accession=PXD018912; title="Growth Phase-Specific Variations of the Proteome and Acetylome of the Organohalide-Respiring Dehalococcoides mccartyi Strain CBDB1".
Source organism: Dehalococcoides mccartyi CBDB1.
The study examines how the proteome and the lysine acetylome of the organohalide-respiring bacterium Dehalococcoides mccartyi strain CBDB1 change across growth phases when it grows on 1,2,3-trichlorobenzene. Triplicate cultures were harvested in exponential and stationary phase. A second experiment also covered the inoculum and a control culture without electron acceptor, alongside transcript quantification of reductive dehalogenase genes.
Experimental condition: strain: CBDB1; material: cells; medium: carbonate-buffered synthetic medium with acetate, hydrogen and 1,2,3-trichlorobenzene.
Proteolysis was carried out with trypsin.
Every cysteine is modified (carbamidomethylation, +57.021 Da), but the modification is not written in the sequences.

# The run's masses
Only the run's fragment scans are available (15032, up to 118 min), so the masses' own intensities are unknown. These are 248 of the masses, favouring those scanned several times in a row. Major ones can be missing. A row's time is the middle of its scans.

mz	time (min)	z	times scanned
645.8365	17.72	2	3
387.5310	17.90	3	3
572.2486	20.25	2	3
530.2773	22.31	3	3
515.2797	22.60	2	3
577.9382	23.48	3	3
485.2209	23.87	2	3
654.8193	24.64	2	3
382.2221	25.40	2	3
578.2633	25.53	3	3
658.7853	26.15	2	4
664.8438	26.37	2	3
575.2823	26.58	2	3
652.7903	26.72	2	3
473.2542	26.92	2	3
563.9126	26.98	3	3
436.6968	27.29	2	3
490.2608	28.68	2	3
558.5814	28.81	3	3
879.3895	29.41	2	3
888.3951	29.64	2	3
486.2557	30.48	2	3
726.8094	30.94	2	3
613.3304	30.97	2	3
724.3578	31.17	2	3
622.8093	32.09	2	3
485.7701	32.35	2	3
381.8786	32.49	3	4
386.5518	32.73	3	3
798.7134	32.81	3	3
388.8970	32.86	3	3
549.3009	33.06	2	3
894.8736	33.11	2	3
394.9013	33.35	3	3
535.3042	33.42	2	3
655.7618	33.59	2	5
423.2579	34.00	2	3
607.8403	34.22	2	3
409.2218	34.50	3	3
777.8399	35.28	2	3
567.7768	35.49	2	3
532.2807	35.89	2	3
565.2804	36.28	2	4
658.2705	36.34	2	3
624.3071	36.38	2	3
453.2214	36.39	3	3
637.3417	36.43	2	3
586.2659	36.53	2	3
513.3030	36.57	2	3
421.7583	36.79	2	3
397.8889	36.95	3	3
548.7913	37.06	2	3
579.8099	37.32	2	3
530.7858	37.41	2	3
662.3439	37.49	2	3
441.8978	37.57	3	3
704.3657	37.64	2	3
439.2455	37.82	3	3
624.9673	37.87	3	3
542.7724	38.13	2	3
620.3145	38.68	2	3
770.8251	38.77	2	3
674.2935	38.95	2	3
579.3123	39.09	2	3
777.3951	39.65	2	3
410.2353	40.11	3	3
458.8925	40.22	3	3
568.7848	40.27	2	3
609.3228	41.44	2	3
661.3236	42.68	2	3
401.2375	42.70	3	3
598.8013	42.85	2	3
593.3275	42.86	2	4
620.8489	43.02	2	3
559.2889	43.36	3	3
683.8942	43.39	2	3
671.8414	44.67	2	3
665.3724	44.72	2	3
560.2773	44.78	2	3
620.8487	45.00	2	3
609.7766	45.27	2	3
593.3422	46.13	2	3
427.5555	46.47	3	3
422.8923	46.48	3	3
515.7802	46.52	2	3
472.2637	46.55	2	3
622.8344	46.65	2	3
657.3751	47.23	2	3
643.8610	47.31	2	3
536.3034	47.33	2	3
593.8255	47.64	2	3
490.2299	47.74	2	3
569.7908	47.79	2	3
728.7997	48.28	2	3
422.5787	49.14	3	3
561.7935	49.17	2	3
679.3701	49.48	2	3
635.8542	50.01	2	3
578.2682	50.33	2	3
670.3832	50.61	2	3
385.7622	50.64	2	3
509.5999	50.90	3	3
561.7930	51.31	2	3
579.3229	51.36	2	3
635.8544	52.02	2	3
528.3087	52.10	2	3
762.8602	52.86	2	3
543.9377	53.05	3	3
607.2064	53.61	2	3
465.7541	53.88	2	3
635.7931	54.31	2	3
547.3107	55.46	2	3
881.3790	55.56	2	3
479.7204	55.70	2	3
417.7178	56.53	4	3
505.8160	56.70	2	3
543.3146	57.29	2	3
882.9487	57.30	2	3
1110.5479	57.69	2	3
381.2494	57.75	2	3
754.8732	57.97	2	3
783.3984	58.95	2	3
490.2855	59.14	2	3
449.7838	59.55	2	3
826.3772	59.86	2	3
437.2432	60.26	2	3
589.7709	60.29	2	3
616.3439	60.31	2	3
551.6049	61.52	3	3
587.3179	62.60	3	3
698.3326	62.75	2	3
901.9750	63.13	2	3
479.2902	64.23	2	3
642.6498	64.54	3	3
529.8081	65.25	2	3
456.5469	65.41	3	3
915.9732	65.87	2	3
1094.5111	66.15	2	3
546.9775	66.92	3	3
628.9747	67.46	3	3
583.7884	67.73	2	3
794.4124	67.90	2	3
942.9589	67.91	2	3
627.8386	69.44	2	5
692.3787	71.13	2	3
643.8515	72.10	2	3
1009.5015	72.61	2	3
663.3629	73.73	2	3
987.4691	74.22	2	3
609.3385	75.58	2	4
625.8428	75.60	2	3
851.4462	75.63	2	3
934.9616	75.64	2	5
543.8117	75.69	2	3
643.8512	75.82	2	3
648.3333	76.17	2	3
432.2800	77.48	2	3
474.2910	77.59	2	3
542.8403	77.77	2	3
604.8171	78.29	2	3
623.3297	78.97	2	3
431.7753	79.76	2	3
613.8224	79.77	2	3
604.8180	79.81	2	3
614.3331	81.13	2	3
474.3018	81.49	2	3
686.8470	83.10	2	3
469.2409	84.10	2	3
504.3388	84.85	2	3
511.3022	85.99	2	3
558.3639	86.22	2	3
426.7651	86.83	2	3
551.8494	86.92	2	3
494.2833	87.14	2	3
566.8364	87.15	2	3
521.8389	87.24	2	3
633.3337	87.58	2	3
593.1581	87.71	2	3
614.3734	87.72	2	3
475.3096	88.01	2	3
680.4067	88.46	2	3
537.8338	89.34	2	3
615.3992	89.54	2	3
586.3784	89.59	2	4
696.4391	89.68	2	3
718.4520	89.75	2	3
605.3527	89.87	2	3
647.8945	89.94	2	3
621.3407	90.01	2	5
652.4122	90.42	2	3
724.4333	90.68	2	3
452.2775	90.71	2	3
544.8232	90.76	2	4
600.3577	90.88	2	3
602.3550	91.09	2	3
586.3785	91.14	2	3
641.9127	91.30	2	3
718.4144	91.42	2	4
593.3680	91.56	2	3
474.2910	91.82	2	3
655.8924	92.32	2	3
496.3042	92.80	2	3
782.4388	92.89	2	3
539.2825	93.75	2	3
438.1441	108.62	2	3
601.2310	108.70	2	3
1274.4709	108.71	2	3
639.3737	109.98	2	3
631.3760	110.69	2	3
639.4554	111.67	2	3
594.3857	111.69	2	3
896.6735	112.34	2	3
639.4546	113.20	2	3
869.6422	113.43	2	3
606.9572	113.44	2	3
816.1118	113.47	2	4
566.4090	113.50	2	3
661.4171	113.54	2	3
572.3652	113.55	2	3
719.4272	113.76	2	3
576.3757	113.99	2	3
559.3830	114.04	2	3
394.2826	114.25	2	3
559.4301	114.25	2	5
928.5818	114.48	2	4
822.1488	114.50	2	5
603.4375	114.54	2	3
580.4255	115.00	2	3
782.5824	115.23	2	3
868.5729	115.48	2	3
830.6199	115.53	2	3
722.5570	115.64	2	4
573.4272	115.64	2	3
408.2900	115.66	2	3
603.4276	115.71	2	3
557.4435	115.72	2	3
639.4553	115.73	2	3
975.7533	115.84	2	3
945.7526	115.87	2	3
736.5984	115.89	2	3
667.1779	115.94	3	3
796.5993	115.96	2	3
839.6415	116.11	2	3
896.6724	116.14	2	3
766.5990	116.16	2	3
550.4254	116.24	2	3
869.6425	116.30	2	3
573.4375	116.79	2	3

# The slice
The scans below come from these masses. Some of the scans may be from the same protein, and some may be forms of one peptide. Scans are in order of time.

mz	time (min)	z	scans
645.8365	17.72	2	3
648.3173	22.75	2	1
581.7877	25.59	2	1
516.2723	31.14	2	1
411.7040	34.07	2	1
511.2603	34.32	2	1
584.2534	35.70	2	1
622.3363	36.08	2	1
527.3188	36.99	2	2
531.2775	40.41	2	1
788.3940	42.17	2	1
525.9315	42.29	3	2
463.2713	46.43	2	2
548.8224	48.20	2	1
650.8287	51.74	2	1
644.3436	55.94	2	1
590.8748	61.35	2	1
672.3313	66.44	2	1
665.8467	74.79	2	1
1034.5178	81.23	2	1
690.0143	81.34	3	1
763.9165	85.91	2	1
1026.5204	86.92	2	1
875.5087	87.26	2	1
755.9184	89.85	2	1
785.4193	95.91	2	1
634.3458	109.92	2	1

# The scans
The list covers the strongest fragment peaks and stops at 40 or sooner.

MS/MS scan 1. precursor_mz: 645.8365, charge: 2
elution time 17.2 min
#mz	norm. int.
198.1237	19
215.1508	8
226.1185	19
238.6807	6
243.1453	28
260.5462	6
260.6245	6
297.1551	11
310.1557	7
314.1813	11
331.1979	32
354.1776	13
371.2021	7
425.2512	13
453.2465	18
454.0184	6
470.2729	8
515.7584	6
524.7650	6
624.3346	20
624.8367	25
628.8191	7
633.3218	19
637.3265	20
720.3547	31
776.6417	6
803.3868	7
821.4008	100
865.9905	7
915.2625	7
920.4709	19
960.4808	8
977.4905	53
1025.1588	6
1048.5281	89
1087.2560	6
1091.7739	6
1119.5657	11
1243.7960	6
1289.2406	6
Sequence: (+43.01)-KAAGVTSGSGTPSK
Posterior probability: 90%
Also possible: n/a
Ion assignments: 821.4008 [y9+]; 1048.5281 [y12+]; 977.4905 [y11+]; 331.1979 [y3+]; 720.3547 [y8+]; 243.1453 [b2+]; 637.3265 [prec-NH3++]; 633.3218 [y7+]; 920.4709 [y10+]; 226.1185 [b2-NH3+]; 453.2465 [b5-NH3+]; 354.1776 [b4-NH3+]; 297.1551 [b3-NH3+]; 314.1813 [b3+]; 1119.5657 [y13+]; 470.2729 [b5+]; 960.4808 [b11+]; 215.1508 [a2+]; 803.3868 [y9-H2O+]; 371.2021 [b4+]; 524.7650 [y12++]; 515.7584 [y12-H2O++]

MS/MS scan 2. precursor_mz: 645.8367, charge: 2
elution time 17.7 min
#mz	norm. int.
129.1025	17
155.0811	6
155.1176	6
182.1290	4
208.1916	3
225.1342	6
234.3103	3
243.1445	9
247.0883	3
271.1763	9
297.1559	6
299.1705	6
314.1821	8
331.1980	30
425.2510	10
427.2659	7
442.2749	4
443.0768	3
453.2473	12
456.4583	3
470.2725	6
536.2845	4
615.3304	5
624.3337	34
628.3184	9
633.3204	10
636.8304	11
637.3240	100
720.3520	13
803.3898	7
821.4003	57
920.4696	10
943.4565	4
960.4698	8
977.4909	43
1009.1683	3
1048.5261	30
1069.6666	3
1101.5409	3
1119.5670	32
The same precursor as scan 1. Recurring here: that scan's y3+, y7+, y8+, y9+, y10+, y11+, y12+ and y13+.
Sequence: (+43.01)-KAAGVTSGSGTPSK
Posterior probability: 85%
Also possible: other (15%)
Ion assignments: 637.3240 [prec-NH3++]; 821.4003 [y9+]; 977.4909 [y11+]; 1119.5670 [y13+]; 331.1980 [y3+]; 1048.5261 [y12+]; 129.1025 [y1-H2O+]; 720.3520 [y8+]; 453.2473 [b5-NH3+]; 636.8304 [prec-H2O++]; 920.4696 [y10+]; 633.3204 [y7+]; 243.1445 [b2+]; 314.1821 [b3+]; 960.4698 [b11+]; 803.3898 [y9-H2O+]; 225.1342 [b2-H2O+]; 470.2725 [b5+]; 297.1559 [b3-NH3+]; 299.1705 [AAGV internal]; 442.2749 [a5+]; 943.4565 [b11-NH3+]

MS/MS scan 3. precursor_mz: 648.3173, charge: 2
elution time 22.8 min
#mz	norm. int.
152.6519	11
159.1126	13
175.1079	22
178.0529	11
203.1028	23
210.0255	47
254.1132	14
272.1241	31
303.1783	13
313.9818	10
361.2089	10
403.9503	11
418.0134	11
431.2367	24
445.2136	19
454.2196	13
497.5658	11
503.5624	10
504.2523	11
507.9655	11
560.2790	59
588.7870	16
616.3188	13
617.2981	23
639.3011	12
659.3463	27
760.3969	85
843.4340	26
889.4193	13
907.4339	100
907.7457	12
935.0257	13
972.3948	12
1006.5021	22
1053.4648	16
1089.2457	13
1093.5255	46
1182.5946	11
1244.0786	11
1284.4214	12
Sequence: TTSVM(+15.99)TVEQQR
Posterior probability: 99%
Also possible: n/a
Ion assignments: 907.4339 [y7+]; 760.3969 [y6+]; 560.2790 [y4+]; 1093.5255 [y9+]; 272.1241 [b3-H2O+]; 659.3463 [y5+]; 843.4340 [y7-CH4SO+]; 431.2367 [y3+]; 203.1028 [b2+]; 1006.5021 [y8+]; 175.1079 [a2+]; 445.2136 [y7-H2O++]; 588.7870 [y10-H2O++]; 889.4193 [y7-H2O+]; 616.3188 [prec-CH4SO++]; 454.2196 [y7++]; 303.1783 [y2+]

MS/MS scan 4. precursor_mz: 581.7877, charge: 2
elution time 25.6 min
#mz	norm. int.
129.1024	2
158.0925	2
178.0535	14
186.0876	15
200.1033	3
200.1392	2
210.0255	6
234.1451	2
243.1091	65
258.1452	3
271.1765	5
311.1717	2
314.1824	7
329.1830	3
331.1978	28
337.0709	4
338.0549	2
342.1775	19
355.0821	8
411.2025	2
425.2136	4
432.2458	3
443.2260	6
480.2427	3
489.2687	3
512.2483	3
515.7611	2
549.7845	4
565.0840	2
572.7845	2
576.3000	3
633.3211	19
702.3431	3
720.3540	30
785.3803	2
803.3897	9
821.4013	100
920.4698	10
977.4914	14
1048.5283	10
Relative to scan 1, this peptide measures about 128.10 Da lighter. Shared peaks include scan 1's y3+, y7+, y8+, y9+, y10+, y11+ and y12+. Moved by the same mass: that scan's b3+ to 186.0876 (b2+ here), b4+ to 243.1091 (b3+ here), b5+ to 342.1775 (b4+ here).
Sequence: (+43.01)-AAGVTSGSGTPSK
Posterior probability: 85%
Also possible: other (15%)
Ion assignments: 821.4013 [y9+]; 243.1091 [b3+]; 720.3540 [y8+]; 331.1978 [y3+]; 633.3211 [y7+]; 342.1775 [b4+]; 186.0876 [b2+]; 977.4914 [y11+]; 1048.5283 [y12+]; 920.4698 [y10+]; 803.3897 [y9-H2O+]; 314.1824 [a4+]; 443.2260 [b5+]; 425.2136 [b5-H2O+]; 576.3000 [y6+]; 432.2458 [y4+]; 489.2687 [y5+]; 329.1830 [AGVT internal]; 702.3431 [y8-H2O+]; 512.2483 [b6-H2O+]; 258.1452 [GVT internal]; 480.2427 [y11-H2O++]; 234.1451 [y2+]; 572.7845 [prec-H2O++]; 129.1024 [y1-H2O+]; 515.7611 [y12-H2O++]; 411.2025 [y9++]; 158.0925 [a2+]

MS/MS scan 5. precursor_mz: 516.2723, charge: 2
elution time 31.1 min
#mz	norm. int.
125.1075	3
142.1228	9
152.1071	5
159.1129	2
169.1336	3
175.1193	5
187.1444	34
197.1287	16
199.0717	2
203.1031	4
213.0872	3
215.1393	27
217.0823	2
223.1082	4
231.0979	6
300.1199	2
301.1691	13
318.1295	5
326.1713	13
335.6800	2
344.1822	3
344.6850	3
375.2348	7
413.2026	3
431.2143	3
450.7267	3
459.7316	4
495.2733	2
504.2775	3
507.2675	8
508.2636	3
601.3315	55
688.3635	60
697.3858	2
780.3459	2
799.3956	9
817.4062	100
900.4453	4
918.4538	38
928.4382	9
Sequence: LTESPESLR
Posterior probability: 99%
Also possible: n/a
Ion assignments: 817.4062 [y7+]; 688.3635 [y6+]; 601.3315 [y5+]; 918.4538 [y8+]; 187.1444 [a2+]; 215.1393 [b2+]; 197.1287 [b2-H2O+]; 326.1713 [b3-H2O+]; 301.1691 [y5++]; 799.3956 [y7-H2O+]; 507.2675 [prec-H2O++]; 375.2348 [y3+]; 231.0979 [TE internal]; 318.1295 [TES internal]; 175.1193 [y1+]; 900.4453 [y8-H2O+]; 203.1031 [TE-CO internal]; 459.7316 [y8++]; 344.6850 [y6++]; 450.7267 [y8-H2O++]; 413.2026 [b4-H2O+]; 431.2143 [b4+]; 504.2775 [y4+]; 344.1822 [b3+]; 213.0872 [TE-H2O internal]; 335.6800 [y6-H2O++]; 199.0717 [ES-H2O internal]; 300.1199 [TES-H2O internal]; 217.0823 [ES internal]

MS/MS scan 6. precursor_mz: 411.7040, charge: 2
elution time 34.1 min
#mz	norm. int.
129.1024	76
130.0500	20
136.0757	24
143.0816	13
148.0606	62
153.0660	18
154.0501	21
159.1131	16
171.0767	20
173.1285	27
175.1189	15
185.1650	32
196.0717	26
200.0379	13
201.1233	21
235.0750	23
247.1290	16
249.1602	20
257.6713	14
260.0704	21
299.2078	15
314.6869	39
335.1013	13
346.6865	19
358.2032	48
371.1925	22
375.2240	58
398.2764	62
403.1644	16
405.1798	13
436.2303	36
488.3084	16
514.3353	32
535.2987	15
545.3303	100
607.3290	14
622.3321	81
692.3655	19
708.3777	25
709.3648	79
Sequence: (+43.01)-SM(+15.99)GIKVE
Posterior probability: 90%
Also possible: n/a
Ion assignments: 545.3303 [y5+]; 148.0606 [y1+]; 398.2764 [GIKV internal]; 375.2240 [y3+]; 314.6869 [y6-CH4SO++]; 260.0704 [b2-H2O+]; 130.0500 [y1-H2O+]; 692.3655 [y6+]; 346.6865 [y6++]; 247.1290 [y2+]; 488.3084 [y4+]; 299.2078 [GIK internal]; 335.1013 [b3+]

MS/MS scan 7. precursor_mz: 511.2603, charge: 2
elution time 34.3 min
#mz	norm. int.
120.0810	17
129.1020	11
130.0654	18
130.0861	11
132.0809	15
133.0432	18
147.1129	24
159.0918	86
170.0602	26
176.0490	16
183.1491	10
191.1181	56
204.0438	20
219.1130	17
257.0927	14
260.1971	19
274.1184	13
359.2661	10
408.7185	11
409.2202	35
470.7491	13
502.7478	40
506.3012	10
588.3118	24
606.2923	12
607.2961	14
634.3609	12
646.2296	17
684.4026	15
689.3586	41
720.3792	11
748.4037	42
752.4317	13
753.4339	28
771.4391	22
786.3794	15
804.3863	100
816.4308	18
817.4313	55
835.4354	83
Sequence: WSNQM(+15.99)VLK
Posterior probability: 99%
Also possible: n/a
Ion assignments: 159.0918 [imm. W]; 835.4354 [y7+]; 817.4313 [y7-H2O+]; 748.4037 [y6+]; 502.7478 [prec-NH3++]; 409.2202 [y7-H2O++]; 147.1129 [y1+]; 771.4391 [y7-CH4SO+]; 260.1971 [y2+]; 646.2296 [b5-NH3+]; 684.4026 [y6-CH4SO+]; 274.1184 [b2+]; 634.3609 [y5+]; 129.1020 [y1-H2O+]; 130.0861 [y1-NH3+]; 506.3012 [y4+]; 359.2661 [y3+]

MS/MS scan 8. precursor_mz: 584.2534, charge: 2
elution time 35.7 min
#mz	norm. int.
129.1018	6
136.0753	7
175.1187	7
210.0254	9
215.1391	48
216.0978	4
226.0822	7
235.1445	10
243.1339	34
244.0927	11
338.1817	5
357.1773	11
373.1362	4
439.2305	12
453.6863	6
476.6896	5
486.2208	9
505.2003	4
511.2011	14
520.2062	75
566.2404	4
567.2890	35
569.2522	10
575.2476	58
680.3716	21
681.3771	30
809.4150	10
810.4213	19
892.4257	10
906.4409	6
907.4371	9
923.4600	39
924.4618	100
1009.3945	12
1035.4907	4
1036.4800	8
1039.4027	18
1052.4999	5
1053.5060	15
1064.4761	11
Sequence: no confident match

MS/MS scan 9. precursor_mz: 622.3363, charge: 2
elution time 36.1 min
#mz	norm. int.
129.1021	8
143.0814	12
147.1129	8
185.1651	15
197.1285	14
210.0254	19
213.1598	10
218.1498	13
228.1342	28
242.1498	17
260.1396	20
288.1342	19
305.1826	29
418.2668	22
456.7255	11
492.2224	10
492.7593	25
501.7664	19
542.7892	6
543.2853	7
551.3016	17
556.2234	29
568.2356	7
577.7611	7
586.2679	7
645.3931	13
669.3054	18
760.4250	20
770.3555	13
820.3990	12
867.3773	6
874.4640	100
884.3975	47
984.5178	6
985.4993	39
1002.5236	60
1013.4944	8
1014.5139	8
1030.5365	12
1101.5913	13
Sequence: AAVQNDNILSAK
Posterior probability: 99%
Also possible: n/a
Ion assignments: 874.4640 [y8+]; 1002.5236 [y9+]; 985.4993 [y9-NH3+]; 305.1826 [y3+]; 228.1342 [VQ internal]; 492.7593 [y9-H2O++]; 418.2668 [y4+]; 760.4250 [y7+]; 501.7664 [y9++]; 551.3016 [y10++]; 242.1498 [b3+]; 218.1498 [y2+]; 645.3931 [y6+]; 1101.5913 [y10+]; 143.0814 [b2+]; 129.1021 [y1-H2O+]; 147.1129 [y1+]; 984.5178 [y9-H2O+]; 542.7892 [y10-NH3++]

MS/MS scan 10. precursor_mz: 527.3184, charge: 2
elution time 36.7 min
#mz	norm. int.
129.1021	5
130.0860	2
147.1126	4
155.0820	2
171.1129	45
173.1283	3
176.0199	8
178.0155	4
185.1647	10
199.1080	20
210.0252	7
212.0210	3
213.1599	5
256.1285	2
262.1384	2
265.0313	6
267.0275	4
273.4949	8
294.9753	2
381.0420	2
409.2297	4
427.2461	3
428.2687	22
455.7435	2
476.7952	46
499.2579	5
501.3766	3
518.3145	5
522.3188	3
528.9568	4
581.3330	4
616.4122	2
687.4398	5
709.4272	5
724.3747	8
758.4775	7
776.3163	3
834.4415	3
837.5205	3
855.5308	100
Sequence: TPPAADLLKK
Posterior probability: 99%
Also possible: n/a
Ion assignments: 855.5308 [y8+]; 476.7952 [y9++]; 171.1129 [a2+]; 428.2687 [y8++]; 199.1080 [b2+]; 758.4775 [y7+]; 129.1021 [y1-H2O+]; 518.3145 [prec-H2O++]; 687.4398 [y6+]; 147.1126 [y1+]; 581.3330 [PAADLL internal]; 837.5205 [y8-H2O+]; 501.3766 [y4+]; 130.0860 [y1-NH3+]

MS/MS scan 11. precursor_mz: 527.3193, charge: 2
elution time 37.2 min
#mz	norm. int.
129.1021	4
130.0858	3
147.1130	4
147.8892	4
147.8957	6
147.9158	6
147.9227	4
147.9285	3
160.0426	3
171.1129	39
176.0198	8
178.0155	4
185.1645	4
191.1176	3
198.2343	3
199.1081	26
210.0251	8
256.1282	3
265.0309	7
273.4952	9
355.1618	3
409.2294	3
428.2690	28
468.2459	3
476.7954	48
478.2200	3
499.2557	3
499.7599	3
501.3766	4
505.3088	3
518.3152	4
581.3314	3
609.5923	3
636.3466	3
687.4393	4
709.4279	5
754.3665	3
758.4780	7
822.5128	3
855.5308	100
Same precursor as scan 10. Shared peaks include that scan's b2+, y1+, y4+, y6+, y7+, y8+, y8++ and y9++.
Sequence: TPPAADLLKK
Posterior probability: 95%
Also possible: n/a
Ion assignments: 855.5308 [y8+]; 476.7954 [y9++]; 171.1129 [a2+]; 428.2690 [y8++]; 199.1081 [b2+]; 758.4780 [y7+]; 147.1130 [y1+]; 501.3766 [y4+]; 129.1021 [y1-H2O+]; 518.3152 [prec-H2O++]; 687.4393 [y6+]; 581.3314 [PAADLL internal]; 355.1618 [PAAD internal]; 468.2459 [PAADL internal]; 130.0858 [y1-NH3+]

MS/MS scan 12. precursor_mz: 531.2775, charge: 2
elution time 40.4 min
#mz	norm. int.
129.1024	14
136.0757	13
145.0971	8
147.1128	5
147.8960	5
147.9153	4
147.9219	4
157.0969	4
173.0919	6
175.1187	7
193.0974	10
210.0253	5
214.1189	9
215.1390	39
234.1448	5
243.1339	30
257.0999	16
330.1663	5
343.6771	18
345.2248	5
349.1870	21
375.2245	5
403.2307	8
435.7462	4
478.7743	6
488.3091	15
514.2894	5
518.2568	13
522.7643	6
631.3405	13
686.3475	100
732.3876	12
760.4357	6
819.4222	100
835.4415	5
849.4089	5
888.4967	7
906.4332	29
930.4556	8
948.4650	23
Sequence: IESTIDIDR
Posterior probability: 99%
Also possible: n/a
Ion assignments: 819.4222 [y7+]; 215.1390 [a2+]; 243.1339 [b2+]; 948.4650 [y8+]; 631.3405 [y5+]; 518.2568 [y4+]; 732.3876 [y6+]; 930.4556 [y8-H2O+]; 403.2307 [y3+]; 175.1187 [y1+]; 522.7643 [prec-NH3++]; 330.1663 [b3+]
Probable co-eluting peptide: GVGYPEDIGR (2+), giving 157.0969 [b2+]; 214.1189 [b3+]; 345.2248 [y3+]; 686.3475 [y6+]; 849.4089 [y7+]; 906.4332 [y8+]

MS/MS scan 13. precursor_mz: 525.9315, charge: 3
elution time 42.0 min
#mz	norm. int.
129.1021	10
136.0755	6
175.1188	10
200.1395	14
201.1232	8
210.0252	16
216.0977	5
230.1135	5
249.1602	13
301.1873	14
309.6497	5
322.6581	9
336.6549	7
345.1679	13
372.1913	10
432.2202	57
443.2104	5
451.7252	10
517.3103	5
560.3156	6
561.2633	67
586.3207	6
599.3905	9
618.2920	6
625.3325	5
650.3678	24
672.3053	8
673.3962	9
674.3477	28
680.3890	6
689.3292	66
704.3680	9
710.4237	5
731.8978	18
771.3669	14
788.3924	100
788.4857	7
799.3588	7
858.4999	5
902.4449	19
Sequence: M(+15.99)KDLNAVNIEGAER
Posterior probability: 99%
Also possible: n/a
Ion assignments: 788.3924 [b7+]; 561.2633 [y5+]; 689.3292 [b6+]; 432.2202 [y4+]; 674.3477 [y6+]; 902.4449 [b8+]; 771.3669 [b7-NH3+]; 345.1679 [b6++]; 451.7252 [b8++]; 175.1188 [y1+]; 672.3053 [b6-NH3+]; 336.6549 [b6-NH3++]; 618.2920 [b5+]; 443.2104 [b8-NH3++]; 625.3325 [b6-CH4SO+]; 309.6497 [b5++]

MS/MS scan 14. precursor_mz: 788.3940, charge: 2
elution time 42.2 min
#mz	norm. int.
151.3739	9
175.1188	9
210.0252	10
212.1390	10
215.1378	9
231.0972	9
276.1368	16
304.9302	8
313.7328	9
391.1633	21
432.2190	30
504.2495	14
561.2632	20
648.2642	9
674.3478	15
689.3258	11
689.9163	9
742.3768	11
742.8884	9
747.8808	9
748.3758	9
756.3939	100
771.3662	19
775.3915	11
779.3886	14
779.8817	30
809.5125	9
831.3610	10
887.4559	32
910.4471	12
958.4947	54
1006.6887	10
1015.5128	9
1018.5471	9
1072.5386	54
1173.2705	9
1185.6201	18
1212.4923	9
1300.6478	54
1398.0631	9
The same neutral mass as scan 13, in a different charge state and at about the same time. Shared peaks include scan 13's b6+, y1+, y4+, y5+ and y6+.
Sequence: M(+15.99)KDLNAVNIEGAER
Posterior probability: 99%
Also possible: n/a
Ion assignments: 756.3939 [prec-CH4SO++]; 1300.6478 [y12+]; 1072.5386 [y10+]; 958.4947 [y9+]; 887.4559 [y8+]; 432.2190 [y4+]; 779.8817 [prec-NH3++]; 391.1633 [b3+]; 561.2632 [y5+]; 771.3662 [b7-NH3+]; 1185.6201 [y11+]; 276.1368 [b2+]; 674.3478 [y6+]; 504.2495 [b4+]; 779.3886 [prec-H2O++]; 689.3258 [b6+]; 212.1390 [b2-CH4SO+]; 1015.5128 [b9+]; 175.1188 [y1+]

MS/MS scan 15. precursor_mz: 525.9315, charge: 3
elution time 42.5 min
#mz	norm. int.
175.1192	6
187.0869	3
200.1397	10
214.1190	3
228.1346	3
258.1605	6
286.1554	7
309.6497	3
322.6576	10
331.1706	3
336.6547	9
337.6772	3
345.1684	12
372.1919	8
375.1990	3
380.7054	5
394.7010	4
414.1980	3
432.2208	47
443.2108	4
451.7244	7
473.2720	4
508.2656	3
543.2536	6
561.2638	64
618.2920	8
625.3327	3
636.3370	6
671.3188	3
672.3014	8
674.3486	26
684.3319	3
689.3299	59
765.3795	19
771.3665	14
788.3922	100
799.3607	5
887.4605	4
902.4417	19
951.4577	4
The same precursor as scan 13. Shared peaks include that scan's b6++, b7+, b8+, b8++, y1+, y4+, y5+ and y6+.
Sequence: M(+15.99)KDLNAVNIEGAER
Posterior probability: 99%
Also possible: n/a
Ion assignments: 788.3922 [b7+]; 561.2638 [y5+]; 689.3299 [b6+]; 432.2208 [y4+]; 674.3486 [y6+]; 902.4417 [b8+]; 771.3665 [b7-NH3+]; 345.1684 [b6++]; 200.1397 [LN-CO internal]; 336.6547 [b6-NH3++]; 672.3014 [b6-NH3+]; 618.2920 [b5+]; 451.7244 [b8++]; 543.2536 [y5-H2O+]; 175.1192 [y1+]; 394.7010 [b7++]; 443.2108 [b8-NH3++]; 887.4605 [y8+]; 508.2656 [b9++]; 214.1190 [VN internal]; 228.1346 [LN internal]; 625.3327 [b6-CH4SO+]; 309.6497 [b5++]; 337.6772 [y6++]; 375.1990 [y3+]; 671.3188 [b6-H2O+]; 414.1980 [DLNA internal]

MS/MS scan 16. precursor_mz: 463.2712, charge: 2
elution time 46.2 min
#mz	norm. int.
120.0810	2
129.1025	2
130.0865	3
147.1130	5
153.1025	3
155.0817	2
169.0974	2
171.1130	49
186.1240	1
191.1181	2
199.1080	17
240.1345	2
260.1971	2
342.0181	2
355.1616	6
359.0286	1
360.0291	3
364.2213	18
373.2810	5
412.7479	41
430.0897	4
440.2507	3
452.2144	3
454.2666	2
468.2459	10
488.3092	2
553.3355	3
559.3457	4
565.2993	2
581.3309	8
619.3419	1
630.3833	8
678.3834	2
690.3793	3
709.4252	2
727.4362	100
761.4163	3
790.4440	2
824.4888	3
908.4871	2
Against scan 10, this peptide measures about 128.09 Da lighter. Shared peaks include scan 10's b2+ and y1+. Moved by the same mass, divided by the ion's charge: that scan's y4+ to 373.2810 (y3+ here), y6+ to 559.3457 (y5+ here), y7+ to 630.3833 (y6+ here), y8+ to 727.4362 (y7+ here), y8++ to 364.2213 (y7++ here).
Sequence: TPPAADLLK
Posterior probability: 99%
Also possible: n/a
Ion assignments: 727.4362 [y7+]; 171.1130 [a2+]; 412.7479 [y8++]; 364.2213 [y7++]; 199.1080 [b2+]; 468.2459 [PAADL internal]; 630.3833 [y6+]; 581.3309 [PAADLL internal]; 355.1616 [PAAD internal]; 373.2810 [y3+]; 147.1130 [y1+]; 559.3457 [y5+]; 761.4163 [b8-H2O+]; 824.4888 [y8+]; 452.2144 [PPAAD internal]; 130.0865 [y1-NH3+]; 129.1025 [y1-H2O+]; 709.4252 [y7-H2O+]; 488.3092 [y4+]; 454.2666 [prec-H2O++]; 240.1345 [PAA internal]; 169.0974 [PA internal]; 565.2993 [PPAADL internal]; 260.1971 [y2+]

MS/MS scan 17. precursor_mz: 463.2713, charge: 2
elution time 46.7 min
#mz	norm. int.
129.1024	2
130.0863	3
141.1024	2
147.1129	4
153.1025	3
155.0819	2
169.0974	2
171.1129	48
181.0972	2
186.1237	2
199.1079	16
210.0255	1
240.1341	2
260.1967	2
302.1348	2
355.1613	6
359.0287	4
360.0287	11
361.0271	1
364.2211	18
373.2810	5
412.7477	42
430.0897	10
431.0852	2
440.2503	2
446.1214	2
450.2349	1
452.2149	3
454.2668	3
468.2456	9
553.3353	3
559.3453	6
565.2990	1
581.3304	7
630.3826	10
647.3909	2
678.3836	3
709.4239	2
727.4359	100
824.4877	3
The same precursor as scan 16. Shared peaks include that scan's y2+, y3+, y5+, y6+, y7+, y7++, y8+ and y8++.
Sequence: TPPAADLLK
Posterior probability: 99%
Also possible: n/a
Ion assignments: 727.4359 [y7+]; 171.1129 [a2+]; 412.7477 [y8++]; 364.2211 [y7++]; 199.1079 [b2+]; 630.3826 [y6+]; 468.2456 [PAADL internal]; 581.3304 [PAADLL internal]; 355.1613 [PAAD internal]; 559.3453 [y5+]; 373.2810 [y3+]; 147.1129 [y1+]; 824.4877 [y8+]; 454.2668 [prec-H2O++]; 130.0863 [y1-NH3+]; 452.2149 [PPAAD internal]; 129.1024 [y1-H2O+]; 141.1024 [PA-CO internal]; 240.1341 [PAA internal]; 169.0974 [PA internal]; 181.0972 [b2-H2O+]; 709.4239 [y7-H2O+]; 260.1967 [y2+]; 565.2990 [PPAADL internal]

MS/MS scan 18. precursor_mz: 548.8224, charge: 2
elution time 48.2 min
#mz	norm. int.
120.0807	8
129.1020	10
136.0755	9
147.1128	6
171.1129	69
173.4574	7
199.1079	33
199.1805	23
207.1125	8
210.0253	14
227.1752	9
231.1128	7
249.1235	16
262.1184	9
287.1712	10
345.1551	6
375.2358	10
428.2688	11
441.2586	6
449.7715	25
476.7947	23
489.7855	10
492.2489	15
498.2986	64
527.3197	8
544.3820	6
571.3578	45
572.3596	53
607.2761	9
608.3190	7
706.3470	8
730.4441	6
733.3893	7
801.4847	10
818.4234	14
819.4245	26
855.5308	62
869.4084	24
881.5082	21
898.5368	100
Against scan 11, this peptide measures about 43.01 Da heavier. Recurring here: scan 11's b2+ and y1+. Moved by the same mass, divided by the ion's charge: scan 11's y4+ to 544.3820, y6+ to 730.4441, y7+ to 801.4847, y8+ to 898.5368, y8++ to 449.7715.
Sequence: TPPAADLLK(+43.01)K
Posterior probability: 85%
Also possible: other (15%)
Ion assignments: 898.5368 [y8+]; 171.1129 [a2+]; 498.2986 [y9++]; 199.1079 [b2+]; 449.7715 [y8++]; 199.1805 [LL-CO internal]; 881.5082 [y8-NH3+]; 801.4847 [y7+]; 129.1020 [y1-H2O+]; 489.7855 [y9-NH3++]; 227.1752 [LL internal]; 730.4441 [y6+]; 147.1128 [y1+]; 544.3820 [y4+]; 441.2586 [y8-NH3++]

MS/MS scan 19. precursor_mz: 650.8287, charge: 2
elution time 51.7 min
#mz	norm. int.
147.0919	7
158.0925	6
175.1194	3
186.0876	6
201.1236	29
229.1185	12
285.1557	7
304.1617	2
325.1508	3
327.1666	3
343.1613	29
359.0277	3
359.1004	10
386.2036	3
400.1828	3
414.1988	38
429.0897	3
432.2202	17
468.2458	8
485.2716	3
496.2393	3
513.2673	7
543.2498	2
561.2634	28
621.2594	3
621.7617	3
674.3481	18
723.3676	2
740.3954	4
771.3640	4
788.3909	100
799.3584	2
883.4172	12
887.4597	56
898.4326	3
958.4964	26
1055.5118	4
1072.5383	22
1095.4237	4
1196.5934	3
Compared with scan 13, this peptide measures about 275.13 Da lighter. Recurring here: that scan's y1+, y4+, y5+ and y6+. Moved by the same mass: that scan's b5+ to 343.1613 (b3+ here), b6+ to 414.1988 (b4+ here), b7+ to 513.2673 (b5+ here).
Sequence: DLNAVNIEGAER
Posterior probability: 99%
Also possible: n/a
Ion assignments: 788.3909 [y7+]; 887.4597 [y8+]; 414.1988 [b4+]; 201.1236 [a2+]; 343.1613 [b3+]; 561.2634 [y5+]; 958.4964 [y9+]; 1072.5383 [y10+]; 674.3481 [y6+]; 432.2202 [y4+]; 229.1185 [b2+]; 513.2673 [b5+]; 285.1557 [NAV internal]; 186.0876 [NA internal]; 158.0925 [y1-NH3+]; 771.3640 [y7-NH3+]; 740.3954 [b7+]; 1055.5118 [y10-NH3+]; 175.1194 [y1+]; 485.2716 [a5+]; 386.2036 [a4+]; 325.1508 [b3-H2O+]; 496.2393 [b5-NH3+]; 304.1617 [y2+]; 723.3676 [b7-NH3+]; 543.2498 [y5-H2O+]

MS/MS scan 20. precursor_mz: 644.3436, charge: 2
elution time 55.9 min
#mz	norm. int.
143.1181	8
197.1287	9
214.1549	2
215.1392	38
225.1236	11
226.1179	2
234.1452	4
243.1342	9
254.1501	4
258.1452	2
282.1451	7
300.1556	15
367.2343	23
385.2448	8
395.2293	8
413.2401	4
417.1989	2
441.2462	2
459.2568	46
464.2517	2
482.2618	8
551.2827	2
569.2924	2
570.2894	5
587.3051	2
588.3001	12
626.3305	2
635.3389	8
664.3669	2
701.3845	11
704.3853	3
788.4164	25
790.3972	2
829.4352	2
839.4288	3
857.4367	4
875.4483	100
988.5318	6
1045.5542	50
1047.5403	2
Sequence: EIGISSLEPQSK
Posterior probability: 99%
Also possible: n/a
Ion assignments: 875.4483 [y8+]; 1045.5542 [y10+]; 459.2568 [y4+]; 215.1392 [a2+]; 788.4164 [y7+]; 300.1556 [b3+]; 588.3001 [y5+]; 225.1236 [b2-H2O+]; 701.3845 [y6+]; 243.1342 [b2+]; 635.3389 [prec-H2O++]; 395.2293 [b4-H2O+]; 482.2618 [b5-H2O+]; 385.2448 [a4+]; 282.1451 [b3-H2O+]; 988.5318 [y9+]; 570.2894 [y5-H2O+]; 234.1452 [y2+]; 857.4367 [y8-H2O+]; 413.2401 [b4+]; 258.1452 [GIS internal]; 226.1179 [PQ internal]; 569.2924 [b6-H2O+]; 441.2462 [y4-H2O+]; 417.1989 [SSLE internal]; 587.3051 [b6+]; 829.4352 [b8+]

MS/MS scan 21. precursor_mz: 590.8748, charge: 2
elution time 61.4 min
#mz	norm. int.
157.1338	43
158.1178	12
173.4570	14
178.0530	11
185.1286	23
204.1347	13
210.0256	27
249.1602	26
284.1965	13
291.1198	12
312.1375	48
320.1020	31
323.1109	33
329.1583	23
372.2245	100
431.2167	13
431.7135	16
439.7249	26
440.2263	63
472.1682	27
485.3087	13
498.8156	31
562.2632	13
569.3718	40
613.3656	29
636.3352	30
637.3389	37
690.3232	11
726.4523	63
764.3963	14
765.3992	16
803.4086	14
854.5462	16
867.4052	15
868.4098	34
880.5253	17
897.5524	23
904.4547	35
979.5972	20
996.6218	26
Sequence: AIVK(+43.01)LQIPAGK
Posterior probability: 85%
Also possible: other (15%)
Ion assignments: 372.2245 [y4+]; 726.4523 [y7+]; 157.1338 [a2+]; 498.8156 [y9++]; 613.3656 [y6+]; 996.6218 [y9+]; 897.5524 [y8+]; 185.1286 [b2+]; 979.5972 [y9-NH3+]; 880.5253 [y8-NH3+]; 284.1965 [b3+]; 485.3087 [y5+]; 204.1347 [y2+]

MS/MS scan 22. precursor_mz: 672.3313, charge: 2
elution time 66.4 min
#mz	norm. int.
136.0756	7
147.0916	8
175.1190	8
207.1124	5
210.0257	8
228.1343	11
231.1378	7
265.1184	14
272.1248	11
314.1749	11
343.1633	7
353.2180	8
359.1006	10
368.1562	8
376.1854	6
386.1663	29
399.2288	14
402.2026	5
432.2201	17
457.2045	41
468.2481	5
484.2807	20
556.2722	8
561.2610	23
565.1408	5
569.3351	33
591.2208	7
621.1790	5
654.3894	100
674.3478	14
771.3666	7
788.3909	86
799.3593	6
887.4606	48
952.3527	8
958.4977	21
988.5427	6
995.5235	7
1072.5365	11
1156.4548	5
Against scan 19, the neutral mass is about 43.01 Da heavier. The peaks in common include scan 19's y1+, y4+, y5+, y6+, y7+, y8+, y9+ and y10+. Shifted by that mass: scan 19's b2+ to 272.1248, b3+ to 386.1663, b4+ to 457.2045, b5+ to 556.2722.
Sequence: (+43.01)-DLNAVNIEGAER
Posterior probability: 85%
Also possible: other (15%)
Ion assignments: 788.3909 [y7+]; 887.4606 [y8+]; 457.2045 [b4+]; 386.1663 [b3+]; 561.2610 [y5+]; 958.4977 [y9+]; 432.2201 [y4+]; 674.3478 [y6+]; 1072.5365 [y10+]; 228.1343 [LN internal]; 272.1248 [b2+]; 556.2722 [b5+]; 175.1190 [y1+]; 368.1562 [b3-H2O+]; 771.3666 [y7-NH3+]

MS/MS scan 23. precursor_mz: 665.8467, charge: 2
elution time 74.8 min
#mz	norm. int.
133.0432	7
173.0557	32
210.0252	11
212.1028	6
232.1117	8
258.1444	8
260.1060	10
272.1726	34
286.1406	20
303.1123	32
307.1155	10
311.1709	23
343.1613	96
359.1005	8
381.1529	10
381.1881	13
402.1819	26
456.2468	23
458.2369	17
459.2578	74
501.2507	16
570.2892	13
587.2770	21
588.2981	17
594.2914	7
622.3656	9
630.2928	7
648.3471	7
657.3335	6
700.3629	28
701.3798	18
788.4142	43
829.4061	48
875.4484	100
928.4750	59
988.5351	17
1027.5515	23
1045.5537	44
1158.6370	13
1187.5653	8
Against scan 20, the neutral mass is about 43.01 Da heavier. The peaks in common include that scan's y4+, y5+, y6+, y7+, y8+, y9+ and y10+. Shifted by that mass: that scan's b2+ to 286.1406, b3+ to 343.1613, b4+ to 456.2468.
Sequence: (+43.01)-EIGISSLEPQSK
Posterior probability: 90%
Also possible: n/a
Ion assignments: 875.4484 [y8+]; 343.1613 [b3+]; 459.2578 [y4+]; 1045.5537 [y10+]; 788.4142 [y7+]; 173.0557 [b1+]; 456.2468 [b4+]; 1027.5515 [y10-H2O+]; 286.1406 [b2+]; 701.3798 [y6+]; 588.2981 [y5+]; 988.5351 [y9+]; 1158.6370 [y11+]; 570.2892 [y5-H2O+]; 258.1444 [a2+]; 657.3335 [prec-NH3++]

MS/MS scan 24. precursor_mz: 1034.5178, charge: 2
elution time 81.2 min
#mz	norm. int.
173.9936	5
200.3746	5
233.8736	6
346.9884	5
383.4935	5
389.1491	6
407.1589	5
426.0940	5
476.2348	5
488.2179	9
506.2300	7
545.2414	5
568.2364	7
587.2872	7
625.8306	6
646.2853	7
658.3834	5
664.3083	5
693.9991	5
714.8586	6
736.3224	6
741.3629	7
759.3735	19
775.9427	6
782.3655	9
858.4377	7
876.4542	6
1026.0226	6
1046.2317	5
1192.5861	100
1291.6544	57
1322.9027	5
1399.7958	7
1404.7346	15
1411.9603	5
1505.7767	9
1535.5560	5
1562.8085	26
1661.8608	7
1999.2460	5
Sequence: TASM(+15.99)VGTIVPAEITIYDDR
Posterior probability: 90%
Also possible: n/a
Ion assignments: 1192.5861 [y10+]; 1291.6544 [y11+]; 1562.8085 [y14+]; 759.3735 [b8-H2O+]; 1404.7346 [y12+]; 488.2179 [b5-H2O+]; 782.3655 [y6+]; 1505.7767 [y13+]; 568.2364 [y4+]; 506.2300 [b5+]; 1661.8608 [y15+]; 646.2853 [b7-H2O+]; 858.4377 [b9-H2O+]; 389.1491 [b4-H2O+]; 876.4542 [b9+]; 1026.0226 [prec-NH3++]; 407.1589 [b4+]; 664.3083 [b7+]; 545.2414 [b6-H2O+]

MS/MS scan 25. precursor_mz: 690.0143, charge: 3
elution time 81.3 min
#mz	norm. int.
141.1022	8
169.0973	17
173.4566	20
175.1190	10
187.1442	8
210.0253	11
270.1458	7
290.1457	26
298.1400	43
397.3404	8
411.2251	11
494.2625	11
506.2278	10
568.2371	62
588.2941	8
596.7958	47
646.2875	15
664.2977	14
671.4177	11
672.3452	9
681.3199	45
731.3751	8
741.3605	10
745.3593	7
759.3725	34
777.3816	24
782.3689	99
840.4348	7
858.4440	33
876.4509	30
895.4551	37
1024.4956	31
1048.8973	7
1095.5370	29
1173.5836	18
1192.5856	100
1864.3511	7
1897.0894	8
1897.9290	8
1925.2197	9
The same neutral mass as scan 24, at another charge and at about the same time. Recurring here: scan 24's b5+, b7+, b9+, y4+, y6+ and y10+.
Sequence: TASM(+15.99)VGTIVPAEITIYDDR
Posterior probability: 99%
Also possible: n/a
Ion assignments: 1192.5856 [y10+]; 782.3689 [y6+]; 568.2371 [y4+]; 596.7958 [y10++]; 681.3199 [y5+]; 298.1400 [PAE internal]; 895.4551 [y7+]; 759.3725 [b8-H2O+]; 858.4440 [b9-H2O+]; 1024.4956 [y8+]; 876.4509 [b9+]; 1095.5370 [y9+]; 290.1457 [y2+]; 777.3816 [b8+]; 1173.5836 [b12+]; 169.0973 [PA internal]; 646.2875 [b7-H2O+]; 664.2977 [b7+]; 411.2251 [PAEI internal]; 506.2278 [b5+]; 175.1190 [y1+]; 141.1022 [PA-CO internal]

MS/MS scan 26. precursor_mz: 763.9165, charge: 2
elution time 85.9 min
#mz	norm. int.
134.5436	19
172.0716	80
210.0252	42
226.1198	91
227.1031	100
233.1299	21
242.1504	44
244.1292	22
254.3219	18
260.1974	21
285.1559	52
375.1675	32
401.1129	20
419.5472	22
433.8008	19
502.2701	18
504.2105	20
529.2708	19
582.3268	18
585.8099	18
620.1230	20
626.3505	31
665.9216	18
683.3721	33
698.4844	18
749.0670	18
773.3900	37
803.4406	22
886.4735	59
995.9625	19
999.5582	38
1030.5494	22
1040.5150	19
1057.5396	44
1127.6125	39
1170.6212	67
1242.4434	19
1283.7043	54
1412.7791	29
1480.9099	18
Sequence: GNLPVTTQVM(+15.99)LLQP
Posterior probability: 99%
Also possible: n/a
Ion assignments: 227.1031 [y2-NH3+]; 226.1198 [y2-H2O+]; 172.0716 [b2+]; 1170.6212 [b11+]; 1283.7043 [b12+]; 285.1559 [b3+]; 1057.5396 [b10+]; 1127.6125 [y10-H2O+]; 683.3721 [b7+]; 375.1675 [QVM(+15.99) internal]; 626.3505 [PVTTQV internal]; 244.1292 [y2+]; 1040.5150 [b10-NH3+]; 582.3268 [b6+]; 502.2701 [M(+15.99)LLQ internal]

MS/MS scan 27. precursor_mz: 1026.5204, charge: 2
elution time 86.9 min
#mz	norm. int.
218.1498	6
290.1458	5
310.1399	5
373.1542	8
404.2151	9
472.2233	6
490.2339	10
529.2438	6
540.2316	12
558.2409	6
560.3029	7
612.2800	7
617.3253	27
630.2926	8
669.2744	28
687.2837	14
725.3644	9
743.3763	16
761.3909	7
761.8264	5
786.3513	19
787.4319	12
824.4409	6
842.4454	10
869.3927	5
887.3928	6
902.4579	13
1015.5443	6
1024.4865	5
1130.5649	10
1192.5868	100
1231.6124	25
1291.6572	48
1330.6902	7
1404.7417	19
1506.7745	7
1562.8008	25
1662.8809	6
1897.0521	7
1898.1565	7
Against scan 24, this peptide measures about 15.99 Da lighter. Shared peaks include scan 24's y10+, y11+, y12+ and y14+. Shifted by that mass: scan 24's b5+ to 490.2339.
Sequence: TASMVGTIVPAEITIYDDR
Posterior probability: 90%
Also possible: n/a
Ion assignments: 1192.5868 [y10+]; 1291.6572 [y11+]; 1562.8008 [y14+]; 1404.7417 [y12+]; 743.3763 [b8-H2O+]; 842.4454 [b9-H2O+]; 490.2339 [b5+]; 373.1542 [b4-H2O+]; 630.2926 [b7-H2O+]; 761.3909 [b8+]; 472.2233 [b5-H2O+]; 529.2438 [b6-H2O+]; 290.1458 [y2+]; 1024.4865 [y8+]

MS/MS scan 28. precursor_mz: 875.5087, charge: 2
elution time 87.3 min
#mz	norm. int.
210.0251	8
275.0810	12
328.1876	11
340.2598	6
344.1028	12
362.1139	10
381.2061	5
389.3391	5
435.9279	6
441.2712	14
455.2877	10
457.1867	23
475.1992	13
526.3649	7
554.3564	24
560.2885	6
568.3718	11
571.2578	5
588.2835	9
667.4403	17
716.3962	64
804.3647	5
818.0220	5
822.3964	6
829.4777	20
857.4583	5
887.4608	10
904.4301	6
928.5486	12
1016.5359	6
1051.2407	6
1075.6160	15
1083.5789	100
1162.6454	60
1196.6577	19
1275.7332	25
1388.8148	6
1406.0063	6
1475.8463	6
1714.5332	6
Sequence: VDILLLPVGGGNTISPGK
Posterior probability: 90%
Also possible: n/a
Ion assignments: 1083.5789 [y12+]; 716.3962 [y7+]; 554.3564 [b5+]; 1196.6577 [y13+]; 667.4403 [b6+]; 441.2712 [b4+]; 328.1876 [b3+]; 887.4608 [y10+]; 455.2877 [DILL internal]; 526.3649 [a5+]; 340.2598 [ILL internal]
Probable co-eluting peptide: CNSLISFVIPQSGISK (2+), giving 275.0810 [b2+]; 362.1139 [b3+]; 475.1992 [b4+]; 588.2835 [b5+]; 829.4777 [y8+]; 928.5486 [y9+]; 1075.6160 [y10+]; 1162.6454 [y11+]; 1275.7332 [y12+]; 1388.8148 [y13+]; 1475.8463 [y14+]

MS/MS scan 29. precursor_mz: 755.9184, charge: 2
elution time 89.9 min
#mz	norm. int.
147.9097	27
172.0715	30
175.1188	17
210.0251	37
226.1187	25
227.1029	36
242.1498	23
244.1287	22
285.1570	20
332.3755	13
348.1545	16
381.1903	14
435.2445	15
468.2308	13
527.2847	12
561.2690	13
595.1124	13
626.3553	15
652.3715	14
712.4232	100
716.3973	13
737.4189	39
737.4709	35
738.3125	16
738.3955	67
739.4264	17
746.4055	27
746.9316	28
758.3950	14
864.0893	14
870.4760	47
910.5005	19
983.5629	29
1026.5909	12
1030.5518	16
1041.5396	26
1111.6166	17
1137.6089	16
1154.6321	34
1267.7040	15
Relative to scan 26, the neutral mass is about 16.00 Da lighter. The peaks in common include scan 26's b2+, b3+ and y2+. Moved by the same mass: that scan's b10+ to 1041.5396, b11+ to 1154.6321, b12+ to 1267.7040.
Sequence: GNLPVTTQVMLLQP
Posterior probability: 99%
Also possible: n/a
Ion assignments: 227.1029 [y2-NH3+]; 1154.6321 [b11+]; 172.0715 [b2+]; 1041.5396 [b10+]; 226.1187 [y2-H2O+]; 244.1287 [y2+]; 285.1570 [b3+]; 910.5005 [b9+]; 1111.6166 [y10-H2O+]; 1137.6089 [b11-NH3+]; 1030.5518 [y9+]; 1267.7040 [b12+]; 527.2847 [PVTTQ internal]

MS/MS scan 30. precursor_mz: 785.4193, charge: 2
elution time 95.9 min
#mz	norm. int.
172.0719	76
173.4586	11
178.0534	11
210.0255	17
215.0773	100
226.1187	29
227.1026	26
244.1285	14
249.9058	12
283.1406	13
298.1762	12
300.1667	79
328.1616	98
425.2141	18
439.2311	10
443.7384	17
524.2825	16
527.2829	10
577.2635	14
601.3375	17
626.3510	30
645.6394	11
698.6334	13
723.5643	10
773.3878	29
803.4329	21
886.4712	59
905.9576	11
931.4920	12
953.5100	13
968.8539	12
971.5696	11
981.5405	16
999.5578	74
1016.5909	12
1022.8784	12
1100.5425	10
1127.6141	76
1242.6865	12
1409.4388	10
Against scan 26, the neutral mass is about 43.01 Da heavier. Shared peaks include that scan's y2+. Shifted by that mass: that scan's b2+ to 215.0773, b3+ to 328.1616, b10+ to 1100.5425.
Sequence: (+43.01)-GNLPVTTQVM(+15.99)LLQP
Posterior probability: 90%
Also possible: n/a
Ion assignments: 215.0773 [b2+]; 328.1616 [b3+]; 300.1667 [a3+]; 1127.6141 [y10-H2O+]; 626.3510 [PVTTQV internal]; 226.1187 [y2-H2O+]; 227.1026 [y2-NH3+]; 425.2141 [b4+]; 524.2825 [b5+]; 244.1285 [y2+]; 953.5100 [b9+]; 1242.6865 [y11+]; 298.1762 [PVT internal]; 527.2829 [PVTTQ internal]; 1100.5425 [b10+]

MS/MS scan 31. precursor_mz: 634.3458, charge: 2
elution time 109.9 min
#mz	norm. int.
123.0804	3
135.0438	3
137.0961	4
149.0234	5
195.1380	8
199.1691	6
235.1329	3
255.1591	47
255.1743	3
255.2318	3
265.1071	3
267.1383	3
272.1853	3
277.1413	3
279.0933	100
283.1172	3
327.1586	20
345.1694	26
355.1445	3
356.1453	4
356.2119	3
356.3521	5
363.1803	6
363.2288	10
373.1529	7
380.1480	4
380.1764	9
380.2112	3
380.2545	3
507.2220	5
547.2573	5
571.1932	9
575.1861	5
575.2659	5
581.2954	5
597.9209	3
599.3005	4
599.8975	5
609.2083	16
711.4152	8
Sequence: no reliable match

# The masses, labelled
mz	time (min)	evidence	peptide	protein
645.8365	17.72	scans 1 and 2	(+43.01)-KAAGVTSGSGTPSK	rplK
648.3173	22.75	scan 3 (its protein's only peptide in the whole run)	TTSVM(+15.99)TVEQQR	cbdbA729 (rests on one peptide)
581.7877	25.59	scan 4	(+43.01)-AAGVTSGSGTPSK	rplK
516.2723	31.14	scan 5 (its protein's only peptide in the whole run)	LTESPESLR	gmk (rests on one peptide)
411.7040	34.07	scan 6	(+43.01)-SM(+15.99)GIKVE	rplK
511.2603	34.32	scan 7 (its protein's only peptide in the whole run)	WSNQM(+15.99)VLK	DNA-binding protein, excisionase family (A0A916KN18) (rests on one peptide)
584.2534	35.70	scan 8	no label	-
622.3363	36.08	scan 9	AAVQNDNILSAK	cbiA
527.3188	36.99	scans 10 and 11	TPPAADLLKK	rplK
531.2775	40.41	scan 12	IESTIDIDR	cbiA
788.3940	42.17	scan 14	M(+15.99)KDLNAVNIEGAER	rplK
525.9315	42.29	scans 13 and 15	M(+15.99)KDLNAVNIEGAER	rplK
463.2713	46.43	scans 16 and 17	TPPAADLLK	rplK
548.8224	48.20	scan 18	TPPAADLLK(+43.01)K	rplK
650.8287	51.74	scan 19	DLNAVNIEGAER	rplK
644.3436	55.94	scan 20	EIGISSLEPQSK	Lactamase (A0A916KNM1)
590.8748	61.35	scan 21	AIVK(+43.01)LQIPAGK	rplK
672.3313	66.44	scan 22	(+43.01)-DLNAVNIEGAER	rplK
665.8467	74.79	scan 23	(+43.01)-EIGISSLEPQSK	Lactamase (A0A916KNM1)
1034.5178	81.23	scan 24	TASM(+15.99)VGTIVPAEITIYDDR	rplK
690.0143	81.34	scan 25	TASM(+15.99)VGTIVPAEITIYDDR	rplK
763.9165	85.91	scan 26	GNLPVTTQVM(+15.99)LLQP	Lactamase (A0A916KNM1)
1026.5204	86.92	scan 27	TASMVGTIVPAEITIYDDR	rplK
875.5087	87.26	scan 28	VDILLLPVGGGNTISPGK	Lactamase (A0A916KNM1)
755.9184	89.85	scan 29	GNLPVTTQVMLLQP	Lactamase (A0A916KNM1)
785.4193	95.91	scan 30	(+43.01)-GNLPVTTQVM(+15.99)LLQP	Lactamase (A0A916KNM1)
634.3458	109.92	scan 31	no label	-

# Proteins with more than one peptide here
- Scans 1, 2, 4, 6, 10, 11, 13, 14, 15, 16, 17, 18, 19, 21, 22, 24, 25 and 27: 9 peptides of Large ribosomal subunit protein uL11 (rplK, Q3ZXX7). These scans cover residues 7-17, 46-64, 72-94, 113-126 and 134-140 of its 140 residues.
- Scans 9 and 12: 2 peptides of Cobyrinate a,c-diamide synthase (cbiA, Q3ZWJ9). These scans cover residues 214-222 and 377-388 of its 463 residues.
- Scans 20, 23, 26, 28, 29 and 30: 3 peptides of Lactamase (cbdbA1363, A0A916KNM1). These scans cover residues 127-144, 180-191 and 197-210 of its 210 residues.